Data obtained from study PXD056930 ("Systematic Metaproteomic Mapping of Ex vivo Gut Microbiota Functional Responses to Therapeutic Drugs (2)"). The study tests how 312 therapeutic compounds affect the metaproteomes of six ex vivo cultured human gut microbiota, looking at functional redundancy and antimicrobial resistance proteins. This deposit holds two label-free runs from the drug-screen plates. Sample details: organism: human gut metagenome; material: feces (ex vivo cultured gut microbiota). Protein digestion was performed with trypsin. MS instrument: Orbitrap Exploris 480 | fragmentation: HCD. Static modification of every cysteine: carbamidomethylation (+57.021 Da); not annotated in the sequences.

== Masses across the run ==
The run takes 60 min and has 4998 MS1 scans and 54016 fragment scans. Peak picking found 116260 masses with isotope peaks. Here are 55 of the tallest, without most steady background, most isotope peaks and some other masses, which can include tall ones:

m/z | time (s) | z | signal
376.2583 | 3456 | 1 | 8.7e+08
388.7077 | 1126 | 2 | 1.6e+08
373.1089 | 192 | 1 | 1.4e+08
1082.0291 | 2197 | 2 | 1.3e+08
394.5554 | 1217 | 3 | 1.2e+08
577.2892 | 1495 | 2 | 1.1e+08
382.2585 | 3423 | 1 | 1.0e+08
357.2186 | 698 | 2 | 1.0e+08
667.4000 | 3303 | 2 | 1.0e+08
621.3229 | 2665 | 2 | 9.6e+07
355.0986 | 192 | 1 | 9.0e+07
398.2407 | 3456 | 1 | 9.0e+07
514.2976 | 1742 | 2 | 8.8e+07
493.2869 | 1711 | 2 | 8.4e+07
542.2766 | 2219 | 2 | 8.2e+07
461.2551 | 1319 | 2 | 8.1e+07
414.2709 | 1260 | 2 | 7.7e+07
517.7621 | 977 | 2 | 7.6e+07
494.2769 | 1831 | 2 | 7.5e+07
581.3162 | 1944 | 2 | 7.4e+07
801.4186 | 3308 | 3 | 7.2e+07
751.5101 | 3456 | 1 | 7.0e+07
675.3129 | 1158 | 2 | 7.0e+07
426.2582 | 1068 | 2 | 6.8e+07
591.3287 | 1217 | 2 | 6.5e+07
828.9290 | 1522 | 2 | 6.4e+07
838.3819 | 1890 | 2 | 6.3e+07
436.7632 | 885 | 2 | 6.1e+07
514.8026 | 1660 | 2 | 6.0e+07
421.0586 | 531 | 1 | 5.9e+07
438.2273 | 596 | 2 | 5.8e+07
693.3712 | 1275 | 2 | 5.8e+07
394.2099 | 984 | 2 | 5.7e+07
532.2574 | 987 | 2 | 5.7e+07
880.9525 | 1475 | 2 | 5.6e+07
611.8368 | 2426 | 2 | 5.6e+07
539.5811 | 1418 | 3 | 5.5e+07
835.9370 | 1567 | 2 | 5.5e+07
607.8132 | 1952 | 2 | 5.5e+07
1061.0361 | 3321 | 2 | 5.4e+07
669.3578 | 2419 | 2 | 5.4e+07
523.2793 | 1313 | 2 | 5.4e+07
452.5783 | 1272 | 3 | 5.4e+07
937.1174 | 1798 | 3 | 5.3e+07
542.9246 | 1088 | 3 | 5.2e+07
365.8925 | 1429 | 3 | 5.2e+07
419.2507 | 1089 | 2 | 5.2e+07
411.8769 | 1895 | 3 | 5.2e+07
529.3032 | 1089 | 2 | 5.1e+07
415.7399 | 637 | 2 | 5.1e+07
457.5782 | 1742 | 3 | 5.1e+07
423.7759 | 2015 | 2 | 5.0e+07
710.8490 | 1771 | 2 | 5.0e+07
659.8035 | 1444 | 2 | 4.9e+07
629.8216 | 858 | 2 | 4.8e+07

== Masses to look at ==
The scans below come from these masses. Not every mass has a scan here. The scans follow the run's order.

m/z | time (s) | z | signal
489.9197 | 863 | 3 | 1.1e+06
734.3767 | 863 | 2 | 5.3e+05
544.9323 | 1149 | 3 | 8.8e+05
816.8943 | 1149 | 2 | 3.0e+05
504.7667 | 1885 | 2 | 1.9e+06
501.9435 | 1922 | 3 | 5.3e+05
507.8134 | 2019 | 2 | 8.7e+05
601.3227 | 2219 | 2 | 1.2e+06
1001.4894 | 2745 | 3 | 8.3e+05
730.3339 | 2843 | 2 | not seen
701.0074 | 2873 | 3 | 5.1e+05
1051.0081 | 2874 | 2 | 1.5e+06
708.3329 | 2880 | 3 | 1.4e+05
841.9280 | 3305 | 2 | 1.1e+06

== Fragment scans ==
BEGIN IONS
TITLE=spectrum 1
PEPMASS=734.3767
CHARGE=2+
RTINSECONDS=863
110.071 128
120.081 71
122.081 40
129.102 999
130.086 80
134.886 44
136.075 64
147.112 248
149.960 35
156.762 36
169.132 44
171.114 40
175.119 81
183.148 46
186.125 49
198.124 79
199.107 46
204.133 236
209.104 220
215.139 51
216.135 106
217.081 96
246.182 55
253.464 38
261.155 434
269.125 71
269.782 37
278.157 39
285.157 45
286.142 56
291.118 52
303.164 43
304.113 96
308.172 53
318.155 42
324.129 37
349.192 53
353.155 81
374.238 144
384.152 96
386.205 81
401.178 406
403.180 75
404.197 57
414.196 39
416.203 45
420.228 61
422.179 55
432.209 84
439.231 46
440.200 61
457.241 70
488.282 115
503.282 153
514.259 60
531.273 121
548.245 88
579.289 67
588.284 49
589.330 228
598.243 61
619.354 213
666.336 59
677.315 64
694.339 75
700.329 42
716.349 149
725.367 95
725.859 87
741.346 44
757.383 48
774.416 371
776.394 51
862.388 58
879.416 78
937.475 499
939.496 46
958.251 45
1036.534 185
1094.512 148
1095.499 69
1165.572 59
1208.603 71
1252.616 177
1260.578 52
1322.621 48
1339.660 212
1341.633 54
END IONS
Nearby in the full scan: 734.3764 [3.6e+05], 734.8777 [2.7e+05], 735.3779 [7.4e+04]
Candidate: KSSEVYGQTNIGGK, 99%
Assignments:
- y1-H2O, 129.102
- y9, 937.475
- y3, 261.155
- internal-GQTN, 401.178
- y8, 774.416
- y1, 147.112
- y2, 204.133
- y6, 589.330
- y13, 1339.660
- y10, 1036.534
- y12, 1252.616
- a5, 503.282
- b10, 1094.512
- y4, 374.238
- b5, 531.273
- y5, 488.282
- b2, 216.135
- internal-SE, 217.081
- internal-SSE, 304.113
- parent-H2O^2, 725.367
- parent-NH3^2, 725.859
- b4, 432.209
- internal-TNIG, 386.205
- y1-NH3, 130.086
- b2-H2O, 198.124
- b8, 879.416
- internal-SSEV, 403.180
- b6, 694.339
- internal-QTNI, 457.241
- b6-NH3, 677.315
- Imm-Y, 136.075
- b5-NH3, 514.259
- y11, 1165.572
- b8-NH3, 862.388
- b3-NH3, 286.142
- y2-H2O, 186.125
- y13-NH3, 1322.621
- y8-NH3, 757.383
- b2-NH3, 199.107
- b3-H2O, 285.157
- b3, 303.164
- internal-IG, 171.114
- b4-H2O, 414.196

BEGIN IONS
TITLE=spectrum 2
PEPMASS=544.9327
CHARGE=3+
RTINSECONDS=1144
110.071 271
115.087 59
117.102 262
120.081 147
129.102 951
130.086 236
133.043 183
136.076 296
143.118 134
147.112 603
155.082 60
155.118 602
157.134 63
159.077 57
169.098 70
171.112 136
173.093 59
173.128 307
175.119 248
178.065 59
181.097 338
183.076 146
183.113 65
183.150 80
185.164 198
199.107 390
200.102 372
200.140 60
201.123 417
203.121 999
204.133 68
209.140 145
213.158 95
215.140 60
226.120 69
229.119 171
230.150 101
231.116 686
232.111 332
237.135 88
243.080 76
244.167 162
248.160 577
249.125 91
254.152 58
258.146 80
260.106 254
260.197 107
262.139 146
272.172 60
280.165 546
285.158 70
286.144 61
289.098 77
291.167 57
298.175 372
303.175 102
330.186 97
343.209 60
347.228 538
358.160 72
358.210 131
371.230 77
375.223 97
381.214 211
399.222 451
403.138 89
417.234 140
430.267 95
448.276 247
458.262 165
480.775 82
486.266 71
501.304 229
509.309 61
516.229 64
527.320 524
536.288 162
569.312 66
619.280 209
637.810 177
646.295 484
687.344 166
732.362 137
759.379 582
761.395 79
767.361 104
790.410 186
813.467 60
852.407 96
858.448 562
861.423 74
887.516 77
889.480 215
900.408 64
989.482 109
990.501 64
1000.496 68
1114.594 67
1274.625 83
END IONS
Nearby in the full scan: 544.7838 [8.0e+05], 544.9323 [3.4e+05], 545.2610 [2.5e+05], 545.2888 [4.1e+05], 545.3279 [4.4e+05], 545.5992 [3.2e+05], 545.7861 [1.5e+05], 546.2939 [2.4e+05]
Candidate: VCVCAADRTPQIDK, 90%
Assignments:
- y1-H2O, 129.102
- y1, 147.112
- a2, 232.111
- b2, 260.106
- y1-NH3, 130.086
- Imm-C(cam), 133.043
- y11^2, 637.810
- y12^2, 687.344
- y2, 262.139
- y13^2, 767.361
- y3, 375.223
Likely co-fragmented peptide: VMVICQNPK [z=2] - b2 231.116, y2 244.167, b3 330.186, y3 358.210, y4 486.266, y5 646.295, y6 759.379, y7 858.448, y8 989.482

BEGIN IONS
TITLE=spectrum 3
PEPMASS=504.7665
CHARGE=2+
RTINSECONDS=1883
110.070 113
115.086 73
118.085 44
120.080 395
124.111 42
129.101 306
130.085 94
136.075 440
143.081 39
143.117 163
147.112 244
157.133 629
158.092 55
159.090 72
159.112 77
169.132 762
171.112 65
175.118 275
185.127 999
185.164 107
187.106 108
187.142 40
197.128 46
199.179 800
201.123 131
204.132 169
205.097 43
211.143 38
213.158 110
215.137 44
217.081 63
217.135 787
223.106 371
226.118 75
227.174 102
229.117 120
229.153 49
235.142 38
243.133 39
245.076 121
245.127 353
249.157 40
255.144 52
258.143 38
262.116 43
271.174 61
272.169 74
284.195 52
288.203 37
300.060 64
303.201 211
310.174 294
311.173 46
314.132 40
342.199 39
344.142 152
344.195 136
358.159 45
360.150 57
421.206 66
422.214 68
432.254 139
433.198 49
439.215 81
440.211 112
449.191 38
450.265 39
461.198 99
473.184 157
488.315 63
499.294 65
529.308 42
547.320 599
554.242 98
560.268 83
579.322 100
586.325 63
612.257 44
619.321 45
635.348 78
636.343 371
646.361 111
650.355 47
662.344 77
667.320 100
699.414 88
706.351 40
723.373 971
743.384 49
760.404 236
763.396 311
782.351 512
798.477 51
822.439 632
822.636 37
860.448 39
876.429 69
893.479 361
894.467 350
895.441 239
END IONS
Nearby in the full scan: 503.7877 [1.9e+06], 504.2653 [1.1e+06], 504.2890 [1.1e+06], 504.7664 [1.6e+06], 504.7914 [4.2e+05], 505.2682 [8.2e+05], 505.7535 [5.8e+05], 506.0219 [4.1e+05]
Candidate: LIDLDEYK, 99%
Assignments:
- a2, 199.179
- y6, 782.351
- Imm-Y, 136.075
- y1-H2O, 129.101
- y2, 310.174
- y1, 147.112
- y7, 895.441
- b2, 227.174
- y5, 667.320
- y4, 554.242
- y1-NH3, 130.085
- y3, 439.215
- y3-H2O, 421.206
- b3, 342.199
Likely co-fragmented peptide: IAVSGFGSIR [z=2] - y1 175.118, b2 185.127, b3 284.195, y2 288.203, y4 432.254, y5 579.322, y6 636.343, y7 723.373, y8 822.439, y9 893.479

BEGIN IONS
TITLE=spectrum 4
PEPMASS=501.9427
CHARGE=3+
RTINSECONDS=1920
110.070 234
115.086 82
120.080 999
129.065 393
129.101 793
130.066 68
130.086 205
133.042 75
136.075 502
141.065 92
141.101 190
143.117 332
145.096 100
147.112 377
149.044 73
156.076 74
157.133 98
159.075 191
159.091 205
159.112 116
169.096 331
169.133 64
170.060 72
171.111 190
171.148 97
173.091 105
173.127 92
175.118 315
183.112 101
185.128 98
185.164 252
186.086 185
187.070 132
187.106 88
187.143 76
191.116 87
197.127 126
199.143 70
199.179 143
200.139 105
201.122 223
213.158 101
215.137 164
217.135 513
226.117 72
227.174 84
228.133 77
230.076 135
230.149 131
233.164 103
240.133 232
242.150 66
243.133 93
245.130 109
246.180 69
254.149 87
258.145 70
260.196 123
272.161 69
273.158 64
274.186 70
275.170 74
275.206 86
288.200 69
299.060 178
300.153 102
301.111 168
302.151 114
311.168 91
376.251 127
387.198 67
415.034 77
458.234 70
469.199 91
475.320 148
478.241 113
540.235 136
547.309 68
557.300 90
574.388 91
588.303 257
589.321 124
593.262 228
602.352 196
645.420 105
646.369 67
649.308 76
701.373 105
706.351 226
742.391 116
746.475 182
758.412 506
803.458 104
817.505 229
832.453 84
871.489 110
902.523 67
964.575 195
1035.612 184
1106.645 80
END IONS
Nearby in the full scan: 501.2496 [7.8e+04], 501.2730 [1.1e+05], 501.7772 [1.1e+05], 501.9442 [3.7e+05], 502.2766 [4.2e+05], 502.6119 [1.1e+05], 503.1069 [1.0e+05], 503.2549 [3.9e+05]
Candidate: AGGDPAAFATAVVTKK, 99%
Assignments:
- Imm-F, 120.080
- y1-H2O, 129.101
- b2, 129.065
- y1, 147.112
- internal-PAA, 240.133
- y8, 817.505
- y1-NH3, 130.086
- y12^2, 602.352
- y9, 964.575
- b3, 186.086
- y10, 1035.612
- y7, 746.475
- b4, 301.111
- y4, 475.320
- b7, 540.235
- internal-GGD, 230.076
- y3, 376.251
- y6, 645.420
- y5, 574.388
- b6, 469.199
- y2, 275.206
- y11, 1106.645
- internal-PAAFA, 458.234
- internal-PAAF, 387.198

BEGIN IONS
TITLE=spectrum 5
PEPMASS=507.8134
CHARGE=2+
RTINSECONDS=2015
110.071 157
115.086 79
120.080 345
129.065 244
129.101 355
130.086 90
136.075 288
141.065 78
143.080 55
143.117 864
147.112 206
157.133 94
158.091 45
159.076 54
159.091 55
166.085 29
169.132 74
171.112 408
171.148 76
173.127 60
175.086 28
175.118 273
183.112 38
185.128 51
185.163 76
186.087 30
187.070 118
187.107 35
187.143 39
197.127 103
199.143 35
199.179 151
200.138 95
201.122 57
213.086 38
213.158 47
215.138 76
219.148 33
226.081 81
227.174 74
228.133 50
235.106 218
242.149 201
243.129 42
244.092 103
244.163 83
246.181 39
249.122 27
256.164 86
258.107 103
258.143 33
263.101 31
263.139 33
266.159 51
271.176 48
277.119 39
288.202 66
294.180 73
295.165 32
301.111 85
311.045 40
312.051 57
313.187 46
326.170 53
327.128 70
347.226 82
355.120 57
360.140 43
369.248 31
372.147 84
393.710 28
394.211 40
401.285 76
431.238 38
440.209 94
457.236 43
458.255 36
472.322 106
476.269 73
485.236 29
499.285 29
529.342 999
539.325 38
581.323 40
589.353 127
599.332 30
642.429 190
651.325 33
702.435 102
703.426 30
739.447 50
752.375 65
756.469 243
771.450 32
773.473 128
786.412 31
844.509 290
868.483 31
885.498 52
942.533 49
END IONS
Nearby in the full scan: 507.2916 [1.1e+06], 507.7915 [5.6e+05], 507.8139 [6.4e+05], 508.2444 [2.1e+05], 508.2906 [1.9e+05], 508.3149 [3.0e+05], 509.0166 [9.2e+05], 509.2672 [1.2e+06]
Candidate: AVAALLETVK, 99%
Assignments:
- a2, 143.117
- b2, 171.112
- y1-H2O, 129.101
- y8, 844.509
- y1, 147.112
- b3, 242.149
- y7, 773.473
- y5, 589.353
- y6, 702.435
- y1-NH3, 130.086
- internal-AAL, 256.164
- y3, 347.226
- y4, 476.269
- b4, 313.187
- y2, 246.181
- y4-H2O, 458.255
- internal-AALL, 369.248

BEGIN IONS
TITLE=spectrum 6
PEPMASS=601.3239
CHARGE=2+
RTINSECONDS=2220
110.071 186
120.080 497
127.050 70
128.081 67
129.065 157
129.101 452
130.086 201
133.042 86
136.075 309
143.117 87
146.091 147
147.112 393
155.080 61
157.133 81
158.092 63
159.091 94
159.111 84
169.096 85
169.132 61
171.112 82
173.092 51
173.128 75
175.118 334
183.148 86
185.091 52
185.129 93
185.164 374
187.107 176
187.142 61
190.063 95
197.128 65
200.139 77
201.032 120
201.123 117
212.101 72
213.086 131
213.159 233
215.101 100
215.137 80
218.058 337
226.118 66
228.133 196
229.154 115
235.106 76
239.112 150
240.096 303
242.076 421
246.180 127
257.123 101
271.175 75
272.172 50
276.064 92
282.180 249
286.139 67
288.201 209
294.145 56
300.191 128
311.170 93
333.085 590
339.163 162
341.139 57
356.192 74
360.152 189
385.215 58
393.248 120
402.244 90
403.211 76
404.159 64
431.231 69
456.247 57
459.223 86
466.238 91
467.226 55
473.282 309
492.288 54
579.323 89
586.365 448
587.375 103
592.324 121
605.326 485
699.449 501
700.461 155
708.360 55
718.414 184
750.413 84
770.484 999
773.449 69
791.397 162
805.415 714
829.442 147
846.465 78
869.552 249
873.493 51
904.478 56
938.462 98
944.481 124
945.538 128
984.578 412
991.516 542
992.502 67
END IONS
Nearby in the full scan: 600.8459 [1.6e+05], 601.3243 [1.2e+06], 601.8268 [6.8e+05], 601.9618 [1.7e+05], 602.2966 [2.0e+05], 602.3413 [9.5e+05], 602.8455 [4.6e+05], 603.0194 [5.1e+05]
Candidate: GCDVALIANLR, 99%
Assignments:
- y7, 770.484
- b3, 333.085
- y6, 699.449
- y5, 586.365
- y9, 984.578
- b2, 218.058
- y1, 175.118
- y4, 473.282
- y8, 869.552
- y2, 288.201
- a2, 190.063
- y3, 402.244
- Imm-C(cam), 133.042
- y2-NH3, 271.175
- internal-DVA, 286.139
- y1-NH3, 158.092
- y3-NH3, 385.215
Likely co-fragmented peptide: QQVQLPDFVK [z=2] - y1 147.112, y2 246.180, b2 257.123, b3 356.192, y3 393.248, y5 605.326, y6 718.414, y7 846.465, y8 945.538

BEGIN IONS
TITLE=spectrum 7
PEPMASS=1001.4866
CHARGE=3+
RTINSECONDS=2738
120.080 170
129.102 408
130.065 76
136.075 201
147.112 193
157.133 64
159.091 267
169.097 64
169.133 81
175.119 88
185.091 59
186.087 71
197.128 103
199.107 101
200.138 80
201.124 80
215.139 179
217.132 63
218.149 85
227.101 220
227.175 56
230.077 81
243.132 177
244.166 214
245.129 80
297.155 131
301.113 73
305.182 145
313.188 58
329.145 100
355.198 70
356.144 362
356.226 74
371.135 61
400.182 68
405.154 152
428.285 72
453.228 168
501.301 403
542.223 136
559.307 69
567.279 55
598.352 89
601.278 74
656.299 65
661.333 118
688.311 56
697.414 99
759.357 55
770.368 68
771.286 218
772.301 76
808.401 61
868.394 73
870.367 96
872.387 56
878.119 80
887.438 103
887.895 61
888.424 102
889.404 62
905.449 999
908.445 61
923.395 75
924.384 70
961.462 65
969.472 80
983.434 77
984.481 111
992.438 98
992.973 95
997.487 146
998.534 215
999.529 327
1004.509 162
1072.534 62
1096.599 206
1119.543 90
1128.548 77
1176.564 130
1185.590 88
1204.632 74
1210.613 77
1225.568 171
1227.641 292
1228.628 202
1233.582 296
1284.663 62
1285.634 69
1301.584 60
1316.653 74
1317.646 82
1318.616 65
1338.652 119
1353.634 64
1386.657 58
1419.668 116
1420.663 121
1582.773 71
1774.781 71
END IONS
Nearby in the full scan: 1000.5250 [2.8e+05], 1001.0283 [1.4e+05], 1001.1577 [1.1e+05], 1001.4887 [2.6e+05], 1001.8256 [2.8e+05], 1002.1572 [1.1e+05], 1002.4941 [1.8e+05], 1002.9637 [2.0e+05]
Candidate: VKQELVANDVMPEEWGGDVPFCPVSAK isolated at M+1, 99%
Assignments:
- y8, 905.449
- y1-H2O, 129.102
- y5, 501.301
- internal-PEE, 356.144
- y12, 1233.582
- b11, 1227.641
- Imm-W, 159.091
- b10, 1096.599
- y1, 147.112
- Imm-F, 120.080
- y8^2, 453.228
- y9, 1004.509
- internal-PFC, 405.154
- y3, 305.182
- internal-PEEW, 542.223
- y11, 1176.564
- y13 13C, 1420.663
- y6, 661.333
- y13, 1419.668
- y8-H2O, 887.438
- y8-NH3, 888.424
- internal-NDV, 329.145
- b6, 697.414
- y10, 1119.543
- b5, 598.352
- y2, 218.149
- internal-GGD, 230.077
- y2-H2O, 200.138
- y2-NH3, 201.124
- b11-NH3, 1210.613
- b3, 356.226
- internal-PFCPV, 601.278
- internal-AND, 301.113
- y16, 1774.781
- b14, 1582.773
- internal-PVSA, 355.198
- internal-VAND, 400.182
- y7, 808.401
- y16^2, 887.895
- internal-PFCPVS, 688.311

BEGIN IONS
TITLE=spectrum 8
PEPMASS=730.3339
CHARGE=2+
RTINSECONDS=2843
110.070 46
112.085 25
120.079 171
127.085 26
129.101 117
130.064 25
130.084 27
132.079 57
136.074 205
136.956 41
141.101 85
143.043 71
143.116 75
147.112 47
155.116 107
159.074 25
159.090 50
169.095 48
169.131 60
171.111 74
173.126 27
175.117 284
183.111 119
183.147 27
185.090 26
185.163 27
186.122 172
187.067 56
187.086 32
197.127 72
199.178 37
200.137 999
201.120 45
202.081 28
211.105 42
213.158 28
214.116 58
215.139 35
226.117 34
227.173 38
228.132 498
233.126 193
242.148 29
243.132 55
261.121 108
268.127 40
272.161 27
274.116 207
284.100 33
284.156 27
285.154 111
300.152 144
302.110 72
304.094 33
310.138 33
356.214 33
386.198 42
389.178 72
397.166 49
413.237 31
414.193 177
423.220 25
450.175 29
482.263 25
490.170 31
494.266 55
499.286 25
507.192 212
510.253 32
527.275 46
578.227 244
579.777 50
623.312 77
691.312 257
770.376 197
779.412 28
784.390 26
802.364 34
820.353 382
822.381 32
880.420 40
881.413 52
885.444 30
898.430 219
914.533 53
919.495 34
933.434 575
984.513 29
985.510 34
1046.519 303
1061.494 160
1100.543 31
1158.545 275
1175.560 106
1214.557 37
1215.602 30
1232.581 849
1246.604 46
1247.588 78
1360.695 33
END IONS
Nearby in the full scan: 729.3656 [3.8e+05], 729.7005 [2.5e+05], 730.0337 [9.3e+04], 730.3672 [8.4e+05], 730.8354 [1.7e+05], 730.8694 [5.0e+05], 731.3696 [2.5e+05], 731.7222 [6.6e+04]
Candidate: DWPYQFEFTAR, 99%
Assignments:
- y1, 175.117
- y9, 1158.545
- y7, 898.430
- a2, 274.116
- Imm-Y, 136.074
- y6, 770.376
- Imm-F, 120.079
- y8, 1061.494
- y5, 623.312
- internal-PYQ, 389.178
- b2, 302.110
- y4, 494.266
- y7-NH3, 881.413
- y9^2, 579.777
- Imm-W, 159.090
- y7-H2O, 880.420
- b2-H2O, 284.100
- Imm-R-NH3, 112.085
Likely co-fragmented peptide: NIGEILELAGCDR [z=2] - b2 228.132, b3 285.154, b4 414.193, y3 450.175, y4 507.192, b5 527.275, y5 578.227, y6 691.312, y7 820.353, y8 933.434, y9 1046.519, y10 1175.560, y11 1232.581

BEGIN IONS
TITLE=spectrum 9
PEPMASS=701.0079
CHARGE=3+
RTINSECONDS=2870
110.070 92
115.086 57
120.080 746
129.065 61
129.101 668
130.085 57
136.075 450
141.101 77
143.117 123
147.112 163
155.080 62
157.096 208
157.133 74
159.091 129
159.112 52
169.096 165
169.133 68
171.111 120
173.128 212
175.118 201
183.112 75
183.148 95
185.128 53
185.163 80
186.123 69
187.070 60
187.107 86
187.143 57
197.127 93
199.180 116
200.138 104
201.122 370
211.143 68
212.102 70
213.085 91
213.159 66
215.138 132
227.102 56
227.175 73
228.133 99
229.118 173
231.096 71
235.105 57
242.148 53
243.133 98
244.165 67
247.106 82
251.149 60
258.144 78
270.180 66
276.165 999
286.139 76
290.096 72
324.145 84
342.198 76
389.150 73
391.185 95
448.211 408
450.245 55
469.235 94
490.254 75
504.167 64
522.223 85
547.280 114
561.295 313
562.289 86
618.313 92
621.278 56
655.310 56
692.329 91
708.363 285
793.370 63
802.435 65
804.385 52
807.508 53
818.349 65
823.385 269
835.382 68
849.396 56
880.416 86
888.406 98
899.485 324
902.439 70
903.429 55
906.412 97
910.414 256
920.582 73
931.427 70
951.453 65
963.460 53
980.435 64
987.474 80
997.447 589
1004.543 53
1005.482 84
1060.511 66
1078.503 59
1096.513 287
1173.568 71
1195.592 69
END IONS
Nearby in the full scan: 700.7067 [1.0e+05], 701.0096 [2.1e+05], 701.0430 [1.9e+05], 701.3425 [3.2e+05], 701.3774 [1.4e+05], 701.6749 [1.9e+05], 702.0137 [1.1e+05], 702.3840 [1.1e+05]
Candidate: GVLGYTEDAVVSSDFLGDTR, 99%
Assignments:
- y2, 276.165
- Imm-F, 120.080
- a2, 129.101
- y9, 997.447
- Imm-Y, 136.075
- y4, 448.211
- y5, 561.295
- y10, 1096.513
- y6, 708.363
- y7, 823.385
- y8, 910.414
- b2, 157.096
- y1, 175.118
- internal-VS-H2O, 169.096
- internal-LG-CO, 143.117
- internal-LG, 171.111
- b9-H2O, 888.406
- b9, 906.412
- y3, 391.185
- internal-TE-H2O, 213.085
- internal-VS, 187.107
- b10, 1005.482
- internal-VL-CO, 185.163
- b10-H2O, 987.474
- internal-DAV, 286.139
- internal-SSD, 290.096
- internal-TE, 231.096
- b12-H2O, 1173.568
- y11, 1195.592
- b8, 835.382
- internal-VL, 213.159
- b3, 270.180
- y9-NH3, 980.435
- internal-DA, 187.070
- y10-H2O, 1078.503
- internal-VS-CO, 159.112

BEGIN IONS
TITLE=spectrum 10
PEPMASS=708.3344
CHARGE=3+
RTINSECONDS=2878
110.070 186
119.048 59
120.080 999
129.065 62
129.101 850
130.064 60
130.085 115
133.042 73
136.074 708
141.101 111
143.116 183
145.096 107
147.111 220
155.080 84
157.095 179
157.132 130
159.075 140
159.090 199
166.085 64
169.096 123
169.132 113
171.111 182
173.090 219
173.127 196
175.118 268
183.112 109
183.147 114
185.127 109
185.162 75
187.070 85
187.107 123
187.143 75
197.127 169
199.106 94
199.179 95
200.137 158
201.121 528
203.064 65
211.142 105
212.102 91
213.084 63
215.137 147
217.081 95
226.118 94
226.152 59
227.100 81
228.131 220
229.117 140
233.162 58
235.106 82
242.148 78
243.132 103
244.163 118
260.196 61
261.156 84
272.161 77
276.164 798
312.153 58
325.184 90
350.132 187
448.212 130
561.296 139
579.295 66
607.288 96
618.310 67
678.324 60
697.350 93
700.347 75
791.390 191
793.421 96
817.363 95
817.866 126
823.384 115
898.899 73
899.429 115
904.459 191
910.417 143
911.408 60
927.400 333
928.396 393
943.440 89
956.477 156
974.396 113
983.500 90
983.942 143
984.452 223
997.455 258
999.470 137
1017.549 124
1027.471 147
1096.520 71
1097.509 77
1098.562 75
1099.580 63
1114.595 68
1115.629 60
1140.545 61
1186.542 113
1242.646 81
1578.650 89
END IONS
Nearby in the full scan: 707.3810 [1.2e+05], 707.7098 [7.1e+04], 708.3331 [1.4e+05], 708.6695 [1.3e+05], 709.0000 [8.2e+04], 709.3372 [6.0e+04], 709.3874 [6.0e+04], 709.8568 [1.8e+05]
Against scan 9, this peptide measures about 21.98 Da heavier. Recurring here: scan 9's y1, y2, y4, y5, y7, y8, y9 and y10. Moved by the same mass: scan 9's b9 to 928.396, b10 to 1027.471.
Candidate: GVLGYTEDAVVSSDFLGDTR plus a sodium ion in place of a proton (+21.982 Da), site not determined, 90%
Assignments:
- Imm-F, 120.080
- a2, 129.101
- y2, 276.164
- Imm-Y, 136.074
- b9, 928.396
- y17^2, 927.400
- y1, 175.118
- y9, 997.455
- y18^2 13C, 984.452
- internal-SDF, 350.132
- b2, 157.095
- b10, 1027.471
- y18^2, 983.942
- y8, 910.417
- y5, 561.296
- a10, 999.470
- y4, 448.212
- y15^2 13C, 817.866
- y7, 823.384
- y15^2, 817.363
- y16^2, 898.899
- y10, 1096.520

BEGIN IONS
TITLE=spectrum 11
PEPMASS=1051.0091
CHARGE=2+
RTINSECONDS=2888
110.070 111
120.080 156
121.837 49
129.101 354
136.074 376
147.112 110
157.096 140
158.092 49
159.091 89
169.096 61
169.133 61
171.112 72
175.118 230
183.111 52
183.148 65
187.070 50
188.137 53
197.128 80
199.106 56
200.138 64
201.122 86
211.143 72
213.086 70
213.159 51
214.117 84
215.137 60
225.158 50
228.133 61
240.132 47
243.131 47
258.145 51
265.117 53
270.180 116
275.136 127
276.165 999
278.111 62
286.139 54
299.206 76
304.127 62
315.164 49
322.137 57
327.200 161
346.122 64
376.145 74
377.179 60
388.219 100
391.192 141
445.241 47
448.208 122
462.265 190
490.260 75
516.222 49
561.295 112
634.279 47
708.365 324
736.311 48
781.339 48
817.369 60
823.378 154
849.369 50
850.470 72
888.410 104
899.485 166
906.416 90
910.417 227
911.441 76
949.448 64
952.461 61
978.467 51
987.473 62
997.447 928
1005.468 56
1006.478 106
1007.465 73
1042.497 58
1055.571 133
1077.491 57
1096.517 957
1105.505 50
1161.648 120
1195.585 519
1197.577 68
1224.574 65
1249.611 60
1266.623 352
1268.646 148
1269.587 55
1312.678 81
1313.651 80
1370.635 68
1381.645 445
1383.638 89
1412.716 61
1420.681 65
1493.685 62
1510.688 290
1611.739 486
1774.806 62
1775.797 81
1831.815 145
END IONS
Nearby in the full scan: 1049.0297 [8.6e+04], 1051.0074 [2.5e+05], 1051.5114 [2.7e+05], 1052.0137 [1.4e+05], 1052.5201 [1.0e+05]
Same neutral mass as scan 9, in a different charge state and at about the same time. Shared peaks include that scan's y4, y5, y6, y7, y8, y9, y10 and y11.
Candidate: GVLGYTEDAVVSSDFLGDTR, 99%
Assignments:
- y2, 276.165
- y10, 1096.517
- y9, 997.447
- y11, 1195.585
- y15, 1611.739
- y13, 1381.645
- Imm-Y, 136.074
- a2, 129.101
- y12, 1266.623
- y6, 708.365
- y14, 1510.688
- y1, 175.118
- y8, 910.417
- a5, 462.265
- b4, 327.200
- Imm-F, 120.080
- y7, 823.378
- y17, 1831.815
- y3, 391.192
- b2, 157.096
- y4, 448.208
- b3, 270.180
- y5, 561.295
- b9-H2O, 888.410
- b9, 906.416
- y16 13C, 1775.797
- a4, 299.206
- b5, 490.260
- internal-LG, 171.112
- internal-TED, 346.122
- b10-H2O, 987.473
- internal-GYT-H2O, 304.127
- y16, 1774.806
- y12-NH3, 1249.611
- b8-H2O, 817.369
- parent-NH3^2, 1042.497
- internal-GYT, 322.137
- b10, 1005.468
- internal-DAV, 286.139
- internal-YT, 265.117
- internal-VL, 213.159
- internal-DA, 187.070
- y1-NH3, 158.092

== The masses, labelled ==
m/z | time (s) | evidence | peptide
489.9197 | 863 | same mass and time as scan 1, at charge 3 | KSSEVYGQTNIGGK
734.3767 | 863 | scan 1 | KSSEVYGQTNIGGK
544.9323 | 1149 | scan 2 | VCVCAADRTPQIDK
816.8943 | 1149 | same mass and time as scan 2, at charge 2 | VCVCAADRTPQIDK
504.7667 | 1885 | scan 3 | LIDLDEYK
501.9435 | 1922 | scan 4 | AGGDPAAFATAVVTKK
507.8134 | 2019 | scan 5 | AVAALLETVK
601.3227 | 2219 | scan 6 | GCDVALIANLR
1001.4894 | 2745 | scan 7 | VKQELVANDVMPEEWGGDVPFCPVSAK isolated at M+1
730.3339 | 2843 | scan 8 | DWPYQFEFTAR
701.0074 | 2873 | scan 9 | GVLGYTEDAVVSSDFLGDTR
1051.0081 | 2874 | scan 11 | GVLGYTEDAVVSSDFLGDTR
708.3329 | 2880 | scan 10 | GVLGYTEDAVVSSDFLGDTR with a sodium ion in place of a proton (+21.982 Da) (unlocalised)
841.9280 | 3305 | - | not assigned